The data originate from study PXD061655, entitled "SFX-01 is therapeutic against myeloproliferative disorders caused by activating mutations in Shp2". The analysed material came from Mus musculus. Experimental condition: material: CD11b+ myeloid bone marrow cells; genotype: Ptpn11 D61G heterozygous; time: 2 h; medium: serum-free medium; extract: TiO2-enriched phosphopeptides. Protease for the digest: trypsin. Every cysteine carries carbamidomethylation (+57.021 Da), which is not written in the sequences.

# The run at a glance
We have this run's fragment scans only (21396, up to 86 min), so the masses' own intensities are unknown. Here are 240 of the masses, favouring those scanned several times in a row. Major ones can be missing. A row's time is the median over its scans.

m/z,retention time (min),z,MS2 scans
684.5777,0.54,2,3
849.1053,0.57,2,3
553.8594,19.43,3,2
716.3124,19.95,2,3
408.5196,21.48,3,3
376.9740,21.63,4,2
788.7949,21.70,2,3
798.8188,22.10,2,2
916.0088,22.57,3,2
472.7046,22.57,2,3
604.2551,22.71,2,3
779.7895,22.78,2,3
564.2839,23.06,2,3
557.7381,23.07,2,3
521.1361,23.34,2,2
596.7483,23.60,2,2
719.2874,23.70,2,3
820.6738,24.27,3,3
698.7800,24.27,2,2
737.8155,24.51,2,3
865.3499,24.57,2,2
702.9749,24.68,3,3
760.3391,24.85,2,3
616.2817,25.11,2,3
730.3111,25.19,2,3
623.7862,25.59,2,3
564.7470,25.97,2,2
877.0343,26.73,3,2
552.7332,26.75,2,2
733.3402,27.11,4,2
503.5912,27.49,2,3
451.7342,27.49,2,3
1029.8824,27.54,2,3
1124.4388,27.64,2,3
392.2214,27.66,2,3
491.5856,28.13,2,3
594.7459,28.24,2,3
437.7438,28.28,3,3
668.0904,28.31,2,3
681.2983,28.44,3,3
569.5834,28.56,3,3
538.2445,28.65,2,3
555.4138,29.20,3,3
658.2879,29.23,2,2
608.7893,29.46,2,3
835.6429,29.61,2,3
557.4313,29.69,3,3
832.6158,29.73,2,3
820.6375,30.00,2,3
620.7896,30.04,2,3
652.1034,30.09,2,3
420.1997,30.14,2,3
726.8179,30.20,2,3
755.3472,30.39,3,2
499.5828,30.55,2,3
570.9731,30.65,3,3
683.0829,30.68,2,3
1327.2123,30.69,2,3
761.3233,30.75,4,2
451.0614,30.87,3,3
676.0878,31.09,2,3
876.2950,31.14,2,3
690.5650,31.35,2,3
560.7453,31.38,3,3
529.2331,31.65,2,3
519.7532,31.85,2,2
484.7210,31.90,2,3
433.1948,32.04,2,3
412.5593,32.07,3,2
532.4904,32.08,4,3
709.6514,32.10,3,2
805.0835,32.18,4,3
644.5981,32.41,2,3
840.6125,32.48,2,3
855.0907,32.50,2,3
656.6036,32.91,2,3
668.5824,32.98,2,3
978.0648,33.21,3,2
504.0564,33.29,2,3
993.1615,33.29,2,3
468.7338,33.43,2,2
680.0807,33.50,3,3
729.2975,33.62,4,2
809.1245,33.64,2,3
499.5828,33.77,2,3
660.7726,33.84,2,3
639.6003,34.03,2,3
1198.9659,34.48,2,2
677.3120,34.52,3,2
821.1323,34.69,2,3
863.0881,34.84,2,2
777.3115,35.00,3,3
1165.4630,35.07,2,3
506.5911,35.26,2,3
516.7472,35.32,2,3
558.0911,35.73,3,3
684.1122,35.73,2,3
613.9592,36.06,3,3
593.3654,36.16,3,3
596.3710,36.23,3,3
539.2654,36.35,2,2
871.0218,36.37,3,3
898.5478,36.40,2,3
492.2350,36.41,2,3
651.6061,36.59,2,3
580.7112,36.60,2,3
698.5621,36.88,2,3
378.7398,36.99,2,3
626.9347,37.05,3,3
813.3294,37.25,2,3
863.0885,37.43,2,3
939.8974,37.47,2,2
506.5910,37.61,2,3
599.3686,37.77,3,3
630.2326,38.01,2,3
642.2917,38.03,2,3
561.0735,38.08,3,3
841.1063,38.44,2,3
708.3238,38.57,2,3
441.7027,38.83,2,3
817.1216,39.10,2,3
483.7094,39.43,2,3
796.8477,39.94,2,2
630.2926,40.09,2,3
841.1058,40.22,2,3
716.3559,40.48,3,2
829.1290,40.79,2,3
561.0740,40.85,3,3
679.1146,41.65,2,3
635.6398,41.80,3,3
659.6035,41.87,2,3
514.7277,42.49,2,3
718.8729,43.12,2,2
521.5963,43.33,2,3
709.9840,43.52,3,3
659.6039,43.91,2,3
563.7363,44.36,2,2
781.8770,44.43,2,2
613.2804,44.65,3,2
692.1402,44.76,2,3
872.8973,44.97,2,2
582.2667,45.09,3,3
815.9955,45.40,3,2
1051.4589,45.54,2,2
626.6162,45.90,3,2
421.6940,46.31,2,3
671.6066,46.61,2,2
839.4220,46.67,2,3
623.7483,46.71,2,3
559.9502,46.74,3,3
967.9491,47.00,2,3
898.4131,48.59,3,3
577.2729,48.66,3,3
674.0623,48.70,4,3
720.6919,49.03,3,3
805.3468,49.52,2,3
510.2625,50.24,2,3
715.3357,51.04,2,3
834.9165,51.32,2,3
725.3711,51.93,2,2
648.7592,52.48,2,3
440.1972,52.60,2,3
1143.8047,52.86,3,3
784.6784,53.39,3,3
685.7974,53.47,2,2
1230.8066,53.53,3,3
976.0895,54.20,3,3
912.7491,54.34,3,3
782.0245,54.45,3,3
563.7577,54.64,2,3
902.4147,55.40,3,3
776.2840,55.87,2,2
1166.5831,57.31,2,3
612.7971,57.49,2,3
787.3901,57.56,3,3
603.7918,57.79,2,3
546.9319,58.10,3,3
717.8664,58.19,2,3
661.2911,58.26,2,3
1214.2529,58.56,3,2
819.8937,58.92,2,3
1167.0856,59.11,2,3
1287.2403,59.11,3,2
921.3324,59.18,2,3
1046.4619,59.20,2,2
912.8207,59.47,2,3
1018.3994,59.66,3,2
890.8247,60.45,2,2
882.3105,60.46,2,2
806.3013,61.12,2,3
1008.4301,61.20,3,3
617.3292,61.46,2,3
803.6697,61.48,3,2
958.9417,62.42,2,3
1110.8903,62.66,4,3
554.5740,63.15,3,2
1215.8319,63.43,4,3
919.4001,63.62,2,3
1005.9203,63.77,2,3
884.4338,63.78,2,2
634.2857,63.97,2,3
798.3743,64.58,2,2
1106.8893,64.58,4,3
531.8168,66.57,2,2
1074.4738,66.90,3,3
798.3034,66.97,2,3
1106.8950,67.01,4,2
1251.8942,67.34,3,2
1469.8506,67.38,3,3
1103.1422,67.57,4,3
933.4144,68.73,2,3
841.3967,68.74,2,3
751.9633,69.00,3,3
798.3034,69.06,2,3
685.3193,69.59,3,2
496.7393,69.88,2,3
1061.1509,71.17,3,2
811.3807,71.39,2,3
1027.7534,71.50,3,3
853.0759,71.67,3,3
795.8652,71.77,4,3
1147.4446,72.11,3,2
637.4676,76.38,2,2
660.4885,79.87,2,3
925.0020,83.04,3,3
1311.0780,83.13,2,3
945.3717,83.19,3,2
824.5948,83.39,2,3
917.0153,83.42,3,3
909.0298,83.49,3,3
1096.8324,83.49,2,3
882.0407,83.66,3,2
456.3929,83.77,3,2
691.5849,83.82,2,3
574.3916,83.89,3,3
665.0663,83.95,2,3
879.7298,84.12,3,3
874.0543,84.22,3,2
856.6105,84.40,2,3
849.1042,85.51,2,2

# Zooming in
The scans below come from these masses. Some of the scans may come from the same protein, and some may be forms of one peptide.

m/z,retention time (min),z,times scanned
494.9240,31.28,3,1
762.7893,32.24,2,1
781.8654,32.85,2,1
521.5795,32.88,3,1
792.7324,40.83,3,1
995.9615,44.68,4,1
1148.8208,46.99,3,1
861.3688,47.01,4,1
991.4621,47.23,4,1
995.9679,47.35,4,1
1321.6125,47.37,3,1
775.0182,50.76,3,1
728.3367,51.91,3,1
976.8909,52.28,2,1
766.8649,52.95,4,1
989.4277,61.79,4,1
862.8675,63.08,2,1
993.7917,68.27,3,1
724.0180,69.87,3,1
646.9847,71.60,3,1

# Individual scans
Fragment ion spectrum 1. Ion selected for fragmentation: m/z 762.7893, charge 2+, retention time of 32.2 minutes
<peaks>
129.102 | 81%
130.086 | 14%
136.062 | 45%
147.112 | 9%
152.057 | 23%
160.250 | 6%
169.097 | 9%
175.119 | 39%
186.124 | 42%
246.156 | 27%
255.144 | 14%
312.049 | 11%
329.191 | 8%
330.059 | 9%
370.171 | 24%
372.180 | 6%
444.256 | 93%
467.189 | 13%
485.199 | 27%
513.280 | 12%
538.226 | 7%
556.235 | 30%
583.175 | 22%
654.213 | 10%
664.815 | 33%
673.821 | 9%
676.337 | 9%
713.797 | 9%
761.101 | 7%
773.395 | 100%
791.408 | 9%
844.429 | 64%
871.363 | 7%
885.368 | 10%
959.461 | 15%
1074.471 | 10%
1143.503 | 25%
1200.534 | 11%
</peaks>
Fragment annotation: 169.10 b_2-17; 175.12 y_1; 186.12 b_2; 246.16 y_2; 255.14 b_3-98; 329.19 y_3-18; 370.17 b_4-98; 444.26 y_4; 485.20 b_5-98; 513.28 y_5-98; 556.24 b_6-98; 583.18 b_5; 654.21 b_6; 676.34 y_6-98; 713.80 prec-98^2; 773.40 y_7-98; 844.43 y_8-98; 871.36 y_7; 959.46 y_9-98
Candidates:
1) KGS[Phospho]DDAPYS[Phospho]PTAR (prob. 99%)

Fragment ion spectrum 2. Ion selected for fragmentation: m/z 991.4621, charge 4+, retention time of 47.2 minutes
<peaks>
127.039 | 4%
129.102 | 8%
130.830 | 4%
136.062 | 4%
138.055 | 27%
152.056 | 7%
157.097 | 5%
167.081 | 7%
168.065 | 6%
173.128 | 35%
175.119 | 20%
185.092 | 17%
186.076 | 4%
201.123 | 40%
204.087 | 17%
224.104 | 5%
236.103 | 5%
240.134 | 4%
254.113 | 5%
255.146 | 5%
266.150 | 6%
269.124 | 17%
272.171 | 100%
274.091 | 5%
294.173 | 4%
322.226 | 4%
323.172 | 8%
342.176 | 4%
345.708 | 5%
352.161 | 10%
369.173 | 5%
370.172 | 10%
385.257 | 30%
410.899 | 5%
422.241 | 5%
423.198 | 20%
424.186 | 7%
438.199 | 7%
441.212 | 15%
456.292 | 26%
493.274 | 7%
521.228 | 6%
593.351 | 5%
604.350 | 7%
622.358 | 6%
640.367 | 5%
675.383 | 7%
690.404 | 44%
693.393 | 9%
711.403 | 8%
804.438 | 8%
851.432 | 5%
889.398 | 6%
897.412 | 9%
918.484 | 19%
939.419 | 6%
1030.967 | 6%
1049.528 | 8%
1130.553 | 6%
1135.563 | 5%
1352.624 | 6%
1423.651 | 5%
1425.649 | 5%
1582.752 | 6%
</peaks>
Fragment annotation: 129.10 int. VG-28; 157.10 int. VG; 167.08 int. PS-18; 173.13 a_2; 175.12 y_1; 185.09 int. PS; 201.12 b_2; 255.15 y_2-17; 269.12 int. PGN; 272.17 y_2; 345.71 y_6^2; 370.17 int. PGNT; 385.26 y_3; 441.21 int. PGNTA; 456.29 y_4; 593.35 y_5; 622.36 b_7-18; 640.37 b_7; 690.40 y_6; 693.39 b_8-18; 711.40 b_8; 804.44 y_7; 897.41 y_17^2; 918.48 y_8; 939.42 y_18-17^2; 1030.97 y_20-98^2; 1049.53 y_9; 1352.62 y_12
Candidates:
1) TVVGPSVAPGNTAPSPSSPTS[Phospho]PTPDGTASSEMNNPHAIPR (prob. 45%)
2) TVVGPSVAPGNTAPS[Phospho]PSSPTSPTPDGTASSEMNNPHAIPR (prob. 15%)
3) TVVGPSVAPGNTAPSPSSPTSPT[Phospho]PDGTASSEMNNPHAIPR (prob. 10%)
4) TVVGPSVAPGNTAPSPSS[Phospho]PTSPTPDGTASSEMNNPHAIPR (prob. 10%)

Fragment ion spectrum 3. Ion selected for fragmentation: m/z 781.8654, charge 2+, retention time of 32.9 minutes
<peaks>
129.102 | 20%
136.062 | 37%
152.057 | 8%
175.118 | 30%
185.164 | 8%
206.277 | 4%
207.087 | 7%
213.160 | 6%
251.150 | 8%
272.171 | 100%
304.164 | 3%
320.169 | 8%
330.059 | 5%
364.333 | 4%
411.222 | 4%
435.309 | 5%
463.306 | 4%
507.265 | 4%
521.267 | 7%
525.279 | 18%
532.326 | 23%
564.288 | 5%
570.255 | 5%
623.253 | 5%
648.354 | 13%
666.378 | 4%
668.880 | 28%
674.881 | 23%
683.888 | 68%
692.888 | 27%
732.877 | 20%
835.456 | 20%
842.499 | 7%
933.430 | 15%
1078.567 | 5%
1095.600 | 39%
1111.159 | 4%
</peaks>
Fragment annotation: 175.12 y_1; 185.16 a_2; 213.16 b_2; 251.15 int. LH; 272.17 y_2; 435.31 a_4; 463.31 b_4; 525.28 y_5-98; 532.33 b_5-98; 570.26 y_10-98^2; 623.25 y_5; 732.88 prec-98^2; 835.46 y_8-98; 842.50 b_8-98; 933.43 y_8
Candidates:
1) VLLHS[Phospho]PGRPSS[Phospho]PR (prob. 90%)
2) VLLHS[Phospho]PGRPS[Phospho]SPR (prob. 5%)

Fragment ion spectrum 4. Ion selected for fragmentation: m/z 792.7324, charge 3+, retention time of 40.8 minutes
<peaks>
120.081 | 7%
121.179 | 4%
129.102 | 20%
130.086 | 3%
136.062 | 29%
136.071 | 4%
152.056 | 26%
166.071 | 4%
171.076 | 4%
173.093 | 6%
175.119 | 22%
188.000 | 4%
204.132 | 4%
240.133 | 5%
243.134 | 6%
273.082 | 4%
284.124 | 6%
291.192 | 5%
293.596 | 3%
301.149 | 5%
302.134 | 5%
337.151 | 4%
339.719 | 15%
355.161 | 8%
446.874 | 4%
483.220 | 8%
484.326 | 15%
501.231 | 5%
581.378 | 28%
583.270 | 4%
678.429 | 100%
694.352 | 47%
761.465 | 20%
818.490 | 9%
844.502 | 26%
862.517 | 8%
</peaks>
Fragment annotation: 173.09 a_2; 175.12 y_1; 284.12 b_3-18; 291.19 y_5^2; 301.15 int. TAQ; 302.13 b_3; 339.72 y_6^2; 355.16 b_4-18; 483.22 b_5-18; 484.33 y_4; 501.23 b_5; 581.38 y_5; 678.43 y_6; 761.47 y_7-98; 862.52 y_8-98
Candidates:
1) EATAQKPTASSGSTVTT[Phospho]PPPLVR (prob. 80%)

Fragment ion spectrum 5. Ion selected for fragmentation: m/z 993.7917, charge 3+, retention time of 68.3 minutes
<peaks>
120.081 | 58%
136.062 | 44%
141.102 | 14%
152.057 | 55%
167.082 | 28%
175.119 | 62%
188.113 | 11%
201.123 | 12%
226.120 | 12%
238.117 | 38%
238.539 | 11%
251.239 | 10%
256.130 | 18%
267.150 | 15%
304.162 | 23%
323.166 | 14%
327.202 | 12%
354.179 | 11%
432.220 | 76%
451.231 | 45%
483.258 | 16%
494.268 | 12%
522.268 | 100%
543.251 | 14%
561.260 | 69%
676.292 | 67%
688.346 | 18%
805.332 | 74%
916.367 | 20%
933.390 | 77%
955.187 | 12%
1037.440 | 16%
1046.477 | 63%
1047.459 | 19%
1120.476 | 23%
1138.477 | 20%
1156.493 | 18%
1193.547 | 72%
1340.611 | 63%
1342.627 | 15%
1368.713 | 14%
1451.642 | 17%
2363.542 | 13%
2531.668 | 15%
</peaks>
Fragment annotation: 120.08 imm. F; 141.10 a_2; 175.12 y_1; 226.12 int. PQ; 238.12 int. PSA-18; 256.13 int. PSA; 304.16 y_2; 354.18 int. PQQ; 432.22 y_4; 451.23 int. PPQQ; 483.26 int. PSAVQ; 522.27 b_5; 543.25 y_5-18; 561.26 y_5; 676.29 y_6; 688.35 b_7-98; 805.33 y_7; 916.37 y_8-17; 933.39 y_8; 1037.44 b_10-18; 1046.48 y_9; 1156.49 b_11; 1193.55 y_10; 1451.64 y_12-17
Candidates:
1) APPQQPS[Phospho]PATTPSAVQFFLQEDEGAER via the M+1 peak (prob. 90%)

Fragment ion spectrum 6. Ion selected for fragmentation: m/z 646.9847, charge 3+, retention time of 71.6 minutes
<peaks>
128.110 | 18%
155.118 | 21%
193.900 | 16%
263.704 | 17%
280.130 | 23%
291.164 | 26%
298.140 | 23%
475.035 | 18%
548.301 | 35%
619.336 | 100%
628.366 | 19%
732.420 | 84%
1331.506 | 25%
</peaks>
Fragment annotation: 291.16 y_3; 298.14 b_3-98; 548.30 y_6; 619.34 y_7; 732.42 y_8
Candidates:
1) S[Phospho]IDPDSIQSALLASGLGSK (prob. 65%)
2) SIDPDSIQS[Phospho]ALLASGLGSK (prob. 10%)
3) SIDPDS[Phospho]IQSALLASGLGSK (prob. 10%)

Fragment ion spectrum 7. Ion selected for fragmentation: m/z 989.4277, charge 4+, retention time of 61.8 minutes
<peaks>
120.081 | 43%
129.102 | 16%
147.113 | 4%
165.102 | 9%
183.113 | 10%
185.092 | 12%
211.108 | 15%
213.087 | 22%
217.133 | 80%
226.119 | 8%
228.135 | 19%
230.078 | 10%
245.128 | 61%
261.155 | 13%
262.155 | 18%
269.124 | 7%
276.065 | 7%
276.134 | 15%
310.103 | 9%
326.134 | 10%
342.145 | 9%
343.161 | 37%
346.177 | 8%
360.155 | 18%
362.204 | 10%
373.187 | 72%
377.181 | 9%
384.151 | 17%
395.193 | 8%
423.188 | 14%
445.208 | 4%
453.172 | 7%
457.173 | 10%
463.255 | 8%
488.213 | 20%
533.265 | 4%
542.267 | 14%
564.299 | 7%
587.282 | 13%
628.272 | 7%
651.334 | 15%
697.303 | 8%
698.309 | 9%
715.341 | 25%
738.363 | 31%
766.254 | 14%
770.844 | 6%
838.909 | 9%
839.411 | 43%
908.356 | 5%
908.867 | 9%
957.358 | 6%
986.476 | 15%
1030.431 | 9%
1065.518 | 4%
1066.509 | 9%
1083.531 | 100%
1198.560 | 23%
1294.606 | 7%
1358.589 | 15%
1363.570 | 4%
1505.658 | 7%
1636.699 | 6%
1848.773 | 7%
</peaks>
Fragment annotation: 120.08 imm. F; 129.10 y_1-18; 147.11 y_1; 185.09 int. DP-28; 211.11 b_2-17; 213.09 int. DP; 217.13 int. PF-28; 226.12 int. QP; 228.14 b_2; 230.08 int. ND; 245.13 int. PF; 261.16 y_2; 269.12 int. PGN; 276.07 int. CD; 276.13 int. FQ; 326.13 b_3-17; 343.16 b_3; 346.18 int. PFT; 360.16 int. DPF; 362.20 y_3; 373.19 int. PFQ; 384.15 int. PGND; 423.19 b_4-17; 463.26 y_4; 488.21 int. DPFQ; 533.27 y_10-18^2; 542.27 y_10^2; 564.30 y_5; 587.28 b_5; 628.27 int. PFPGND; 651.33 y_6; 698.31 b_6-17; 715.34 b_6; 738.36 y_7; 766.25 int. PDMFCD; 839.41 y_8; 986.48 y_9; 1065.52 y_10-18; 1066.51 y_10-17; 1083.53 y_10; 1198.56 y_11; 1358.59 y_12; 1505.66 y_13; 1636.70 y_14; 1848.77 y_16
Candidates:
1) LNDPFQPFPGNDS[Phospho]PKEKDPDMFCDPFTSSTTTNK (prob. 99%)

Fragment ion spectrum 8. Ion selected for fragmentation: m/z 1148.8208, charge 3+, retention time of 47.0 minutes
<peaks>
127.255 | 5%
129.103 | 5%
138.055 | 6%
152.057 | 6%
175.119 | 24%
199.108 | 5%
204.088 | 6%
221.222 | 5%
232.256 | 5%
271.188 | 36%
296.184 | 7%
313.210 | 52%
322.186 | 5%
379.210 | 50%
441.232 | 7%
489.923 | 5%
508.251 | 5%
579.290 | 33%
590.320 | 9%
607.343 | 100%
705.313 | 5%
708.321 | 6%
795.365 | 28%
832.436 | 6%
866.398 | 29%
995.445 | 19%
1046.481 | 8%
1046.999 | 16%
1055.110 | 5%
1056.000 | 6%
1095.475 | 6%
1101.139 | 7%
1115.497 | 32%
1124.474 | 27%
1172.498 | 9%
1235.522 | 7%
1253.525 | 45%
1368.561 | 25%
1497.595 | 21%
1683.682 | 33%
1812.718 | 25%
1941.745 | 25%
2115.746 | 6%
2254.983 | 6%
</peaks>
Fragment annotation: 175.12 y_1; 199.11 int. PT; 296.18 b_2-17; 313.21 b_2; 322.19 y_2; 379.21 y_3; 441.23 int. PTIE; 508.25 y_4; 579.29 y_5; 607.34 b_6-98; 705.31 b_6; 708.32 y_6; 795.37 y_7; 866.40 y_8; 995.45 y_9; 1046.48 b_20-98^2; 1095.48 b_20^2; 1115.50 prec-98^3; 1124.47 y_10; 1235.52 y_11-18; 1253.53 y_11; 1368.56 y_12; 1497.60 y_13; 1683.68 y_15; 1812.72 y_16; 1941.75 y_17
Candidates:
1) RRPGAS[Phospho]PTGETPTIEEGEEDEEEASEAEGFR via the M+2 peak (prob. 90%)

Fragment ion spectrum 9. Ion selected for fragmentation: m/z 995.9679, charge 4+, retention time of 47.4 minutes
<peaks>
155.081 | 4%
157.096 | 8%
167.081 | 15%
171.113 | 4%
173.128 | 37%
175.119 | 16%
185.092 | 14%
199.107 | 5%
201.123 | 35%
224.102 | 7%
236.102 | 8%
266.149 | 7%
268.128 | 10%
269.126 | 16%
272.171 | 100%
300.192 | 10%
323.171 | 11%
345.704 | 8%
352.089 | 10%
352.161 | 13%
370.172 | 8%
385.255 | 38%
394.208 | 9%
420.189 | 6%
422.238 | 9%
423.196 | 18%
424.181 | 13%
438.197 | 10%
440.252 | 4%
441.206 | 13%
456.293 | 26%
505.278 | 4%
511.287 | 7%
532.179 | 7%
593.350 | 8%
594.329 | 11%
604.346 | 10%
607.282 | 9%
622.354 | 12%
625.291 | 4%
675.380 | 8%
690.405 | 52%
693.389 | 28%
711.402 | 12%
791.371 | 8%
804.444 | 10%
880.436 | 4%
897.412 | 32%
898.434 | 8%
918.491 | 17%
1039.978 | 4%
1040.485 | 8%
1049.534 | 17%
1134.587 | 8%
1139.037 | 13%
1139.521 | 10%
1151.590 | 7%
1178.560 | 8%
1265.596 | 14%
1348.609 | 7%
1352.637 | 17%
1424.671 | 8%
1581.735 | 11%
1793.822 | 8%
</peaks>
Fragment annotation: 155.08 int. GP; 157.10 int. VG; 167.08 int. PS-18; 171.11 int. VA; 173.13 a_2; 175.12 y_1; 185.09 int. PS; 199.11 int. PT; 201.12 b_2; 272.17 y_2; 300.19 b_3; 345.70 y_6^2; 352.09 int. S[Phospho]PS; 385.26 y_3; 394.21 y_7-17^2; 456.29 y_4; 593.35 y_5; 622.35 b_7-18; 690.41 y_6; 693.39 b_8-18; 711.40 b_8; 791.37 y_15^2; 804.44 y_7; 897.41 y_17^2; 918.49 y_8; 1039.98 y_20^2; 1040.49 y_20^2 isotope; 1049.53 y_9; 1139.04 y_22^2; 1178.56 y_10; 1265.60 y_11; 1352.64 y_12; 1581.74 y_15; 1793.82 y_17
Candidates:
1) TVVGPSVAP[Oxidation]GNTAPS[Phospho]PSSPTSPTPDGTASSEMNNPHAIPR via the M+2 peak (prob. 50%)
2) TVVGPSVAPGNTAP[Oxidation]S[Phospho]PSSPTSPTPDGTASSEMNNPHAIPR via the M+2 peak (prob. 20%)
3) TVVGPSVAPGNTAPS[Phospho]P[Oxidation]SSPTSPTPDGTASSEMNNPHAIPR via the M+2 peak (prob. 20%)

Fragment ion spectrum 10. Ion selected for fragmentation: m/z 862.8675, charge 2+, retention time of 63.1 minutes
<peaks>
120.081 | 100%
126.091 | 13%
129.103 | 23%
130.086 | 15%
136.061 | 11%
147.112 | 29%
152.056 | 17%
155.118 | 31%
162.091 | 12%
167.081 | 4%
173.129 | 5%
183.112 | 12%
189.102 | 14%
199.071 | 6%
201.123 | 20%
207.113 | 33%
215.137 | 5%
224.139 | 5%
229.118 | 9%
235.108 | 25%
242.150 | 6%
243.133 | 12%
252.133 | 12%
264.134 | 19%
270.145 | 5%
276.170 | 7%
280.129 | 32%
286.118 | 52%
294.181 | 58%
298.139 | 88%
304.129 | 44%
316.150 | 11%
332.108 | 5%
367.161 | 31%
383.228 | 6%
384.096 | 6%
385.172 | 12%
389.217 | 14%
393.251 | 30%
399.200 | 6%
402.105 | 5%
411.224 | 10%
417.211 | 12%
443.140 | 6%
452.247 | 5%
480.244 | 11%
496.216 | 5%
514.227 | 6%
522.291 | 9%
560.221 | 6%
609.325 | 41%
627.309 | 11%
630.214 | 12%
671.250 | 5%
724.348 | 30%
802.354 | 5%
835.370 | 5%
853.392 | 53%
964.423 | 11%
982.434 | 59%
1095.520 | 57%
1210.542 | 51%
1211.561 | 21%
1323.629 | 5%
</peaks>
Fragment annotation: 120.08 imm. F; 129.10 y_1-18; 130.09 y_1-17; 147.11 y_1; 201.12 int. LD-28; 207.11 a_2; 215.14 int. LE-28; 229.12 int. LD; 235.11 b_2; 243.13 int. LE; 276.17 y_2-18; 294.18 y_2; 298.14 int. SEV-18; 304.13 b_3-98; 316.15 int. SEV; 332.11 int. EDS; 384.10 b_3-18; 393.25 y_3; 402.11 b_3; 417.21 b_4-98; 522.29 y_4; 609.33 y_5; 630.21 b_5; 724.35 y_6; 853.39 y_7; 964.42 y_8-18; 982.43 y_8; 1095.52 y_9; 1210.54 y_10; 1323.63 y_11
Candidates:
1) FSS[Phospho]LDLEEDSEVFK (prob. 90%)
2) FS[Phospho]SLDLEEDSEVFK (prob. 5%)

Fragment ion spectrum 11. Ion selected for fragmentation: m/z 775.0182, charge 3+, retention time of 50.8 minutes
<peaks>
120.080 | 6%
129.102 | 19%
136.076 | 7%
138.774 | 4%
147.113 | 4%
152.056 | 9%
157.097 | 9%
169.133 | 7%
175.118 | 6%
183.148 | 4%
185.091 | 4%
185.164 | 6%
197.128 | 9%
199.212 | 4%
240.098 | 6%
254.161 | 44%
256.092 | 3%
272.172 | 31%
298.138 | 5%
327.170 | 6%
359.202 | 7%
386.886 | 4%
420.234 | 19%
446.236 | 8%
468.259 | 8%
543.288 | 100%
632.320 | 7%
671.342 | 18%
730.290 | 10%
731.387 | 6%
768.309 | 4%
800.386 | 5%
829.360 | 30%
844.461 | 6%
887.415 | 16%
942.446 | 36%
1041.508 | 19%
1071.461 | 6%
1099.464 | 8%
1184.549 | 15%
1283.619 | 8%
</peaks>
Fragment annotation: 157.10 int. PS-28; 175.12 y_1; 185.09 int. PS; 254.16 b_2; 272.17 y_2; 327.17 y_6-18^2; 359.20 y_3; 420.23 b_4-98; 446.24 y_4; 543.29 y_5; 632.32 b_6-98; 671.34 y_6; 730.29 b_6; 731.39 b_7-98; 800.39 y_7; 829.36 b_7; 844.46 b_8-98; 887.42 y_8; 942.45 b_8; 1041.51 b_9; 1071.46 y_10-98; 1184.55 y_11-98; 1283.62 y_12-98
Candidates:
1) RPPS[Phospho]PDVIVLS[Phospho]DSEQPSSPR (prob. 98%)

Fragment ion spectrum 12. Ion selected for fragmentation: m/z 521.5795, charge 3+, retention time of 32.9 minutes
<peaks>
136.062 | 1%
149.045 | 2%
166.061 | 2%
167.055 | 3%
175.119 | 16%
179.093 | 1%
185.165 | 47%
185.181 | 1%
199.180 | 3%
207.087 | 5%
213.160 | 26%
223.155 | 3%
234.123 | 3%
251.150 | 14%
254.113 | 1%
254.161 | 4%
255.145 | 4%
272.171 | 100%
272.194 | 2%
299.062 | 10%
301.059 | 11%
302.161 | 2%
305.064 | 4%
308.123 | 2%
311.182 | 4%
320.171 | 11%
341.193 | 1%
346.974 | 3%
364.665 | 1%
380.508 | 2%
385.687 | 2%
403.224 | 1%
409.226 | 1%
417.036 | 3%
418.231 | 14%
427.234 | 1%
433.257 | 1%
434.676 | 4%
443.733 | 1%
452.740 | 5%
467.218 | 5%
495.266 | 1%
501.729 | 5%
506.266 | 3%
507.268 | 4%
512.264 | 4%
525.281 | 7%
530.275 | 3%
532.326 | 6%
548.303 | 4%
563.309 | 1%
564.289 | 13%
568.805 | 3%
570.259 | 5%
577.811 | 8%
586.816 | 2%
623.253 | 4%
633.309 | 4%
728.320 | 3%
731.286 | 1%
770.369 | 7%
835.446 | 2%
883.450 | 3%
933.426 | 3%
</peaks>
The same neutral mass as scan 3, at another charge and at about the same time. Shared peaks include that scan's b_2, y_1, y_2, y_5 and y_8.
Fragment annotation: 175.12 y_1; 185.17 a_2; 213.16 b_2; 223.16 int. LH-28; 251.15 int. LH; 254.16 y_2-18; 255.15 y_2-17; 272.17 y_2; 305.06 int. HS[Phospho]; 311.18 int. PGR; 341.19 y_3-98; 418.23 y_8-98^2; 467.22 y_8^2; 495.27 int. PGRPS; 501.73 y_9-98^2; 525.28 y_5-98; 532.33 b_5-98; 570.26 y_10-98^2; 623.25 y_5; 835.45 y_8-98; 933.43 y_8
Candidates:
1) VLLHS[Phospho]PGRPSS[Phospho]PR (prob. 98%)

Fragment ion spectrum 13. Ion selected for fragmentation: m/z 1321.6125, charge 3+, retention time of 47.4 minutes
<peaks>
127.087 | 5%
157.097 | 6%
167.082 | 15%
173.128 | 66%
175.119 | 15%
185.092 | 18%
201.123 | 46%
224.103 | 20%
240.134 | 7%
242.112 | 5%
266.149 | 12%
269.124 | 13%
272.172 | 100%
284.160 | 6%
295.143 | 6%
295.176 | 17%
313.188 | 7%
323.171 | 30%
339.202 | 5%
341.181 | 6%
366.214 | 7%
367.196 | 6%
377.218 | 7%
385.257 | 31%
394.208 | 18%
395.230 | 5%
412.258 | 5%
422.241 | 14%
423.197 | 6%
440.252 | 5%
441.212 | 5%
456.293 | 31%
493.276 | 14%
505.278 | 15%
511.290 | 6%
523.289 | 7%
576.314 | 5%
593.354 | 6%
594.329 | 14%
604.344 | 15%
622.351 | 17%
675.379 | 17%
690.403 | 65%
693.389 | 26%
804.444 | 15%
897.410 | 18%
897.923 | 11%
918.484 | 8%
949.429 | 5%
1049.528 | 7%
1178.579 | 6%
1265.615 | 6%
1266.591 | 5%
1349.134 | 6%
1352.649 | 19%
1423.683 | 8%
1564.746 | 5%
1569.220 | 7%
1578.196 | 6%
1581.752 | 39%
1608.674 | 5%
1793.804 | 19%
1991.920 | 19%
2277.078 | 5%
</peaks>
Fragment annotation: 157.10 int. VG; 167.08 int. PS-18; 173.13 a_2; 175.12 y_1; 185.09 int. PS; 201.12 b_2; 224.10 int. GPS-18; 242.11 int. GPS; 266.15 int. PSV-18; 269.12 int. PGN; 272.17 y_2; 284.16 int. PSV; 339.20 b_4-18; 341.18 int. VGPS; 385.26 y_3; 394.21 y_7-17^2; 441.21 int. PGNTA; 456.29 y_4; 523.29 b_6-18; 576.31 y_5-17; 593.35 y_5; 622.35 b_7-18; 690.40 y_6; 693.39 b_8-18; 804.44 y_7; 897.41 y_17^2; 918.48 y_8; 1049.53 y_9; 1178.58 y_10; 1265.62 y_11; 1352.65 y_12; 1423.68 y_13; 1564.75 y_15-17; 1578.20 y_31^2; 1581.75 y_15; 1793.80 y_17; 1991.92 y_19; 2277.08 y_22
Candidates:
1) TVVGPSVAPGNTAPS[Phospho]PSSPTSPTPDGTASSEMNNPHAIPR (prob. 35%)
2) TVVGPSVAPGNTAPSPSS[Phospho]PTSPTPDGTASSEMNNPHAIPR (prob. 25%)
3) TVVGPSVAPGNTAPSPSSPTS[Phospho]PTPDGTASSEMNNPHAIPR (prob. 15%)
4) TVVGPSVAPGNTAPSPS[Phospho]SPTSPTPDGTASSEMNNPHAIPR (prob. 5%)

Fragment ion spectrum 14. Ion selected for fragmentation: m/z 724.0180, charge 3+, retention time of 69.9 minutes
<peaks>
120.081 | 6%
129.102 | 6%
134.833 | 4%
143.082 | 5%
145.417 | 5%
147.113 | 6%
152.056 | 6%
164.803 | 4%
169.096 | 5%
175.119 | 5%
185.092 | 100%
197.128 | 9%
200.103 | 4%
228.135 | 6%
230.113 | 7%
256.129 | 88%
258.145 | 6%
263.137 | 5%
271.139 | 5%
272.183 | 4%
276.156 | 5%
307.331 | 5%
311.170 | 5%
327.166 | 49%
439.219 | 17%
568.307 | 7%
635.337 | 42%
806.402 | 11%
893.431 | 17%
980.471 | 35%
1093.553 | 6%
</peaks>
Fragment annotation: 129.10 y_1-18; 143.08 int. AA; 147.11 y_1; 185.09 b_2; 197.13 int. PV; 200.10 int. AQ; 228.14 a_3; 230.11 int. TQ; 256.13 b_3; 258.15 y_2-18; 263.14 int. VY; 271.14 int. AAQ; 276.16 y_2; 311.17 int. NPV; 327.17 b_4; 439.22 y_3; 568.31 b_6; 635.34 y_5; 806.40 y_7; 893.43 y_8; 980.47 y_9; 1093.55 y_10
Candidates:
1) [Acetyl]-AAAAQLS[Phospho]LTQLSSGNPVYEK (prob. 70%)
2) [Acetyl]-AAAAQLSLT[Phospho]QLSSGNPVYEK (prob. 25%)

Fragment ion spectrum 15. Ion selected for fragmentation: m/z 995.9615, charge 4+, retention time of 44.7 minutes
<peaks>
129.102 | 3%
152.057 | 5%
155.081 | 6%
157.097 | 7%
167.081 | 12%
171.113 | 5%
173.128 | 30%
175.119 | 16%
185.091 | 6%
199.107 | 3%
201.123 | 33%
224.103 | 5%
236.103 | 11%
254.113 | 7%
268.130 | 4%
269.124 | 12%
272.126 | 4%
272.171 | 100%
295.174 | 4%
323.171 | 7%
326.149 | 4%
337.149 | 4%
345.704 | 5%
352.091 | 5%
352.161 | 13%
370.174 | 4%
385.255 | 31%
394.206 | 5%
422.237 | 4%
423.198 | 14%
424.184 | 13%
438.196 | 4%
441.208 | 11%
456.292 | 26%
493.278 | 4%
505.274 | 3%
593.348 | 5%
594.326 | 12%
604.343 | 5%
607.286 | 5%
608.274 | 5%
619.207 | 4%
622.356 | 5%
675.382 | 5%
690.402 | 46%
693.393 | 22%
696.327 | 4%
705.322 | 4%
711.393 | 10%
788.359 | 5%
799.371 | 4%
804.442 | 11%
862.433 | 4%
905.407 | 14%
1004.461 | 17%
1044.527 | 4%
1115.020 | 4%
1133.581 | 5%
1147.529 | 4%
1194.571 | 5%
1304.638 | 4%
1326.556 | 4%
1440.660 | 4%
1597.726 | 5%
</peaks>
Fragment annotation: 129.10 int. VG-28; 155.08 int. GP; 157.10 int. VG; 167.08 int. PS-18; 171.11 int. VA; 173.13 a_2; 175.12 y_1; 185.09 int. PS; 199.11 int. PT; 201.12 b_2; 269.12 int. PGN; 272.17 y_2; 345.70 y_6^2; 352.09 int. PSS[Phospho]; 370.17 int. PGNT; 385.26 y_3; 441.21 int. PGNTA; 456.29 y_4; 593.35 y_5; 622.36 b_7-18; 690.40 y_6; 693.39 b_8-18; 711.39 b_8; 799.37 y_15^2; 804.44 y_7; 905.41 y_17^2; 1004.46 y_19^2; 1133.58 b_13-18; 1194.57 y_10; 1304.64 y_12-64; 1597.73 y_15
Candidates:
1) TVVGPSVAPGNTAPSPSS[Phospho]PTSPTPDGTASSEM[Oxidation]NNPHAIPR via the M+2 peak (prob. 30%)
2) TVVGPSVAPGNTAPS[Phospho]PSSPTSPTPDGTASSEM[Oxidation]NNPHAIPR via the M+2 peak (prob. 25%)
3) TVVGPSVAPGNTAPSPSSPTS[Phospho]PTPDGTASSEM[Oxidation]NNPHAIPR via the M+2 peak (prob. 20%)
4) TVVGPSVAPGNTAPSPS[Phospho]SPTSPTPDGTASSEM[Oxidation]NNPHAIPR via the M+2 peak (prob. 5%)

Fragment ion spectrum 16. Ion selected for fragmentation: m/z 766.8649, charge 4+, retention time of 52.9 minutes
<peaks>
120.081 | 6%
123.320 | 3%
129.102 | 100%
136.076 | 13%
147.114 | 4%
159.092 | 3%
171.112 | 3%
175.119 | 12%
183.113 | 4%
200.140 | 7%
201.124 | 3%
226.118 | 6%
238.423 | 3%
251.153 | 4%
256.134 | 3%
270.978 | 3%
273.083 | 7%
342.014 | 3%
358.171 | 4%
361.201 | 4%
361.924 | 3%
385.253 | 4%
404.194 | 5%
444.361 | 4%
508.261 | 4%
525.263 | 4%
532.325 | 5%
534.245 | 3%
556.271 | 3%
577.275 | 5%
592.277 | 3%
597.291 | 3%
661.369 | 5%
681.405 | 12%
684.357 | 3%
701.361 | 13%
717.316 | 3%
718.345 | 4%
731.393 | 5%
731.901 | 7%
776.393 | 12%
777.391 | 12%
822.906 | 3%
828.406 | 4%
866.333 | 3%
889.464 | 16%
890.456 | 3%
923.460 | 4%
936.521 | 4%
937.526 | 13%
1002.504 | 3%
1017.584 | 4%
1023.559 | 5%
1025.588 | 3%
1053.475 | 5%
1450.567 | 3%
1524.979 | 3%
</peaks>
Fragment annotation: 120.08 imm. F; 136.08 imm. Y; 175.12 y_1; 183.11 b_2-17; 200.14 b_2; 385.25 y_3; 532.33 y_4; 661.37 y_5; 776.39 y_6; 777.39 y_6 isotope; 1017.58 y_8
Candidates:
1) AKPVRDEYEY[Phospho]VSDDGELKIDEFPIR via the M+1 peak (prob. 30%)
2) AKPVRDEY[Phospho]EYVSDDGELKIDEFPIR via the M+1 peak (prob. 30%)
3) AKPVRDEYEYVS[Phospho]DDGELKIDEFPIR via the M+1 peak (prob. 30%)

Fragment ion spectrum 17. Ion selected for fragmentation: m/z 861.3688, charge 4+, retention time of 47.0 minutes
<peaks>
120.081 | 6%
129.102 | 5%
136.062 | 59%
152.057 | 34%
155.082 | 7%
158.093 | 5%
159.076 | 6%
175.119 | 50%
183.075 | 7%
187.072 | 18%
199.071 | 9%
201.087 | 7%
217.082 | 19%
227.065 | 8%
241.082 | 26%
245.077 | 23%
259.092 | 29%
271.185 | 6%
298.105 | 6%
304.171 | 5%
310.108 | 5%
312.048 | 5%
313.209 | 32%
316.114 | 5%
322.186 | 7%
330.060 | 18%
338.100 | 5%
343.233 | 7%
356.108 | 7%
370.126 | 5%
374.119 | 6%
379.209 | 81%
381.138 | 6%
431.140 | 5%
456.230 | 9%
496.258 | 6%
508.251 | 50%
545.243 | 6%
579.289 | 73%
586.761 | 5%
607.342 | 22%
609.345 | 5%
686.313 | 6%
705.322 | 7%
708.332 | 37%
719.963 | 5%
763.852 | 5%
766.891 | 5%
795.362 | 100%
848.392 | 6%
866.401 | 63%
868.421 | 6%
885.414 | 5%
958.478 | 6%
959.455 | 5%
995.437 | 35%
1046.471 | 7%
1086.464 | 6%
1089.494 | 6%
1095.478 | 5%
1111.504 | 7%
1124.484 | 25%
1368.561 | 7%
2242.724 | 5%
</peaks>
Fragment annotation: 120.08 imm. F; 155.08 int. PG; 158.09 y_1-17; 159.08 int. TG; 175.12 y_1; 183.08 int. EA-18; 187.07 int. GE; 199.07 int. SE-18; 201.09 int. EA; 217.08 int. SE; 227.07 int. ED-18; 241.08 int. EE-18; 245.08 int. ED; 259.09 int. EE; 298.11 int. EEG-18; 304.17 b_6-98^2; 313.21 b_2; 316.11 int. EEG; 322.19 y_2; 356.11 int. EED-18; 374.12 int. EED; 379.21 y_3; 431.14 int. GEED; 496.26 b_10-98^2; 508.25 y_4; 545.24 b_10^2; 579.29 y_5; 586.76 b_11-18^2; 607.34 b_6-98; 686.31 b_13-17^2; 705.32 b_6; 708.33 y_6; 766.89 b_15-98^2; 795.36 y_7; 848.39 y_8-18; 866.40 y_8; 885.41 b_8-18; 995.44 y_9; 1046.47 b_20-98^2; 1086.46 b_20-18^2; 1089.49 b_10; 1095.48 b_20^2; 1124.48 y_10; 1368.56 y_12
Candidates:
1) RRPGAS[Phospho]PTGETPTIEEGEEDEEEASEAEGFR (prob. 99%)

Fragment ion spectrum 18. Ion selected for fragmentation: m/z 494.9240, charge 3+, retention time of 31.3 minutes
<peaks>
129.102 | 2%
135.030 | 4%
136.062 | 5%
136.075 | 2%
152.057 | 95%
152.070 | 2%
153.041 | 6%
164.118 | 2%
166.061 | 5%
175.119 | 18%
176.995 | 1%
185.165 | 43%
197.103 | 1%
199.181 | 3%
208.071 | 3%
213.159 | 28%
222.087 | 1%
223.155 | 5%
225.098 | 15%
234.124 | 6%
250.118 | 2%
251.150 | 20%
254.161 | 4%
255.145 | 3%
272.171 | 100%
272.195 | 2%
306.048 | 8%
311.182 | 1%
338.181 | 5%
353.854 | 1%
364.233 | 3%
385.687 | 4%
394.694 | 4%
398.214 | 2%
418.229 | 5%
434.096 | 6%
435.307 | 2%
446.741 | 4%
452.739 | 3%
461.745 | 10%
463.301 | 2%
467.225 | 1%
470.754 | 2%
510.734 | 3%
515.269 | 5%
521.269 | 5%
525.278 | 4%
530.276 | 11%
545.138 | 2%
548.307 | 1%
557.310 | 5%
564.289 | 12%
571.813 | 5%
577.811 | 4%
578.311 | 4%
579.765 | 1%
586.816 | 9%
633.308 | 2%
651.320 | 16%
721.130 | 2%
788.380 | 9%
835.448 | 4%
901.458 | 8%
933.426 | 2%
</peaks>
Against scan 3, this peptide measures about 79.97 Da lighter. Recurring here: that scan's b_2, b_4, y_1, y_2 and y_8.
Fragment annotation: 175.12 y_1; 185.17 a_2; 197.10 int. HS-28; 213.16 b_2; 223.16 int. LH-28; 225.10 int. HS; 251.15 int. LH; 254.16 y_2-18; 255.15 y_2-17; 272.17 y_2; 311.18 int. PGR; 338.18 int. LHS; 364.23 int. LLH; 398.21 int. SPGR; 418.23 y_8-98^2; 435.31 a_4; 461.75 y_9-98^2; 463.30 b_4; 510.73 y_9^2; 525.28 y_5-98; 530.28 y_10-98^2; 557.31 b_11-98^2; 586.82 y_11-98^2; 835.45 y_8-98; 933.43 y_8
Candidates:
1) VLLHSPGRPSS[Phospho]PR (prob. 95%)

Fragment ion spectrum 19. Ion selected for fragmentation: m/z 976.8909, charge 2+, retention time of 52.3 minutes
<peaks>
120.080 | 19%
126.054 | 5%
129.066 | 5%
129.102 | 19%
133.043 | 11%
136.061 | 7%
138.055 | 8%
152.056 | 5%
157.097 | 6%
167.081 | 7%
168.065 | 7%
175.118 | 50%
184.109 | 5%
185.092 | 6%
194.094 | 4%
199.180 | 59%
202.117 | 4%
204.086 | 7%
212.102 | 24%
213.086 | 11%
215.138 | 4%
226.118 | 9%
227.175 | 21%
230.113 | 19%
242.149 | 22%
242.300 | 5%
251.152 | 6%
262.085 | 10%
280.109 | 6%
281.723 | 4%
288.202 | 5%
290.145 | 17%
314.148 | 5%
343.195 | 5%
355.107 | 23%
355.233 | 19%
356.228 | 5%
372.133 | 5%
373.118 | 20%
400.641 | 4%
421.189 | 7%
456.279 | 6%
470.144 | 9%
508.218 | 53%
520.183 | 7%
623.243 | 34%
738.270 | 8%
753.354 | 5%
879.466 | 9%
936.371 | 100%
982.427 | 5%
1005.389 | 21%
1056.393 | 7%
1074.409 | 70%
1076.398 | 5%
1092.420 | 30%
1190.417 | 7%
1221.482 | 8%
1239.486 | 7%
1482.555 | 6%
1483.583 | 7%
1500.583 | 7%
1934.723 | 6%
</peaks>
Fragment annotation: 120.08 imm. F; 133.04 imm. C(cam); 175.12 y_1; 199.18 a_2; 202.12 int. QT-28; 212.10 int. QT-18; 227.18 b_2; 230.11 int. QT; 242.15 int. LQ; 262.09 int. TC; 290.15 y_2; 343.20 int. LQT; 355.23 b_3; 421.19 y_3; 456.28 b_4; 508.22 y_4; 623.24 y_5; 738.27 y_6; 936.37 y_8; 1005.39 y_9-98; 1092.42 y_10-98; 1239.49 y_11-98; 1500.58 y_13-98
Candidates:
1) LLQTCFSS[Phospho]PTDDSMDR (prob. 95%)

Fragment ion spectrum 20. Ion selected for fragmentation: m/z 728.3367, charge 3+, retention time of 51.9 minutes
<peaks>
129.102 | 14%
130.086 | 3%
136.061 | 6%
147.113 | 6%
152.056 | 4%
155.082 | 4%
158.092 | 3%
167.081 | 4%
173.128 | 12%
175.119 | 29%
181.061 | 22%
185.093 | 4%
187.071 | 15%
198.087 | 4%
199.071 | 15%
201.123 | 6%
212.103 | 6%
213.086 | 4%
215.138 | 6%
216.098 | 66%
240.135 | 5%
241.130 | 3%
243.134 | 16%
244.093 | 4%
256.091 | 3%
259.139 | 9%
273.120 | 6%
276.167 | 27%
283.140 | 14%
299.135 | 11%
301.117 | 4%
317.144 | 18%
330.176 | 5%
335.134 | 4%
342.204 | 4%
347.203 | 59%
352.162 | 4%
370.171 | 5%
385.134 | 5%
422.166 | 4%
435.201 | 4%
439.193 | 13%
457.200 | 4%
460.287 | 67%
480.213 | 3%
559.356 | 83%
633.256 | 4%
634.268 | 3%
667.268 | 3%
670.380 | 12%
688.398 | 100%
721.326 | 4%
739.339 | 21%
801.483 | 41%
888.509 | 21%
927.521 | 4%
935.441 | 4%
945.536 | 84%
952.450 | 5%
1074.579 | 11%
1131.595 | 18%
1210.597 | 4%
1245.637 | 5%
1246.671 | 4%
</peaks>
Fragment annotation: 155.08 int. PG; 158.09 y_1-17; 173.13 int. SL-28; 175.12 y_1; 187.07 int. GE; 198.09 b_2-18; 199.07 b_2-17; 201.12 int. SL; 215.14 int. LE-28; 216.10 b_2; 243.13 int. LE; 244.09 int. GEG; 259.14 y_2-17; 273.12 int. TNG; 276.17 y_2; 283.14 int. PGQ; 299.14 b_3-18; 317.14 b_3; 330.18 y_3-17; 342.20 int. LEV; 347.20 y_3; 370.17 b_4-18; 457.20 b_5-98; 460.29 y_4; 559.36 y_5; 688.40 y_6; 739.34 b_8-98; 801.48 y_7; 888.51 y_8; 927.52 y_9-18; 945.54 y_9; 1074.58 y_10; 1131.60 y_11; 1245.64 y_12
Candidates:
1) SQTAS[Phospho]PGQTNGEGSLEVLATR (prob. 85%)
2) SQTASPGQT[Phospho]NGEGSLEVLATR (prob. 10%)

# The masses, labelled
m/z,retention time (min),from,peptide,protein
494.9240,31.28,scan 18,VLLHSPGRPSS[Phospho]PR,Pdlim2
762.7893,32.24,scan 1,KGS[Phospho]DDAPYS[Phospho]PTAR,Phf2
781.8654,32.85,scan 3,VLLHS[Phospho]PGRPSS[Phospho]PR (site uncertain),Pdlim2
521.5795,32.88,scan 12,VLLHS[Phospho]PGRPSS[Phospho]PR,Pdlim2
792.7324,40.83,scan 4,EATAQKPTASSGSTVTT[Phospho]PPPLVR (uncertain),"Gatad2a, if the peptide is right"
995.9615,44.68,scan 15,TVVGPSVAPGNTAPSPSS[Phospho]PTSPTPDGTASSEM[Oxidation]NNPHAIPR via the M+2 peak (only a guess),"Numb, if the peptide is right"
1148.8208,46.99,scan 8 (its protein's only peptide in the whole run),RRPGAS[Phospho]PTGETPTIEEGEEDEEEASEAEGFR via the M+2 peak,Slc4a2 (rests on one peptide)
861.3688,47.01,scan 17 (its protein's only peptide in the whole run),RRPGAS[Phospho]PTGETPTIEEGEEDEEEASEAEGFR,Slc4a2 (rests on one peptide)
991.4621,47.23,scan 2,TVVGPSVAPGNTAPSPSSPTS[Phospho]PTPDGTASSEMNNPHAIPR (only a guess),"Numb, if the peptide is right"
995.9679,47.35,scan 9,TVVGPSVAP[Oxidation]GNTAPS[Phospho]PSSPTSPTPDGTASSEMNNPHAIPR via the M+2 peak (site uncertain),Numb
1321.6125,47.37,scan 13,TVVGPSVAPGNTAPS[Phospho]PSSPTSPTPDGTASSEMNNPHAIPR (only a guess),"Numb, if the peptide is right"
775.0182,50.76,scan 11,RPPS[Phospho]PDVIVLS[Phospho]DSEQPSSPR,Gatad2a
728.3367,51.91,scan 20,SQTAS[Phospho]PGQTNGEGSLEVLATR (site uncertain),Pdlim2
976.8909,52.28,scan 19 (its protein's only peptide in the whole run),LLQTCFSS[Phospho]PTDDSMDR,Hspbp1 (rests on one peptide)
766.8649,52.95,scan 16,AKPVRDEYEY[Phospho]VSDDGELKIDEFPIR via the M+1 peak (site uncertain),Phf2
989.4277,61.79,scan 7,LNDPFQPFPGNDS[Phospho]PKEKDPDMFCDPFTSSTTTNK,Eps15
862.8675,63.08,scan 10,FSS[Phospho]LDLEEDSEVFK (site uncertain),Pdlim2
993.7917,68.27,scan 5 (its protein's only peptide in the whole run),APPQQPS[Phospho]PATTPSAVQFFLQEDEGAER via the M+1 peak,Slc4a2 (rests on one peptide)
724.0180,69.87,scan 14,[Acetyl]-AAAAQLS[Phospho]LTQLSSGNPVYEK (site uncertain),Eps15
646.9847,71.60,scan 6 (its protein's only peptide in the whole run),S[Phospho]IDPDSIQSALLASGLGSK (site uncertain),Sbno1 (rests on one peptide)

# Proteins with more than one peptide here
- Scans 1 and 16: 2 peptides of Lysine-specific demethylase PHF2 (Phf2, Q9WTU0). These scans cover residues 666-690 and 891-903 of its 1096 residues.
- Scans 3, 10, 12, 18 and 20: 3 peptides of PDZ and LIM domain protein 2 (Pdlim2, Q8R1G6). These scans cover residues 83-103 and 195-221 of its 349 residues.
- Scans 5, 8 and 17: 2 peptides of Anion exchange protein 2 (Slc4a2, P13808). These scans cover residues 107-164 of its 1237 residues.
- Scans 7 and 14: 2 peptides of Epidermal growth factor receptor substrate 15 (Eps15, P42567). These scans cover residues 2-21 and 804-837 of its 897 residues.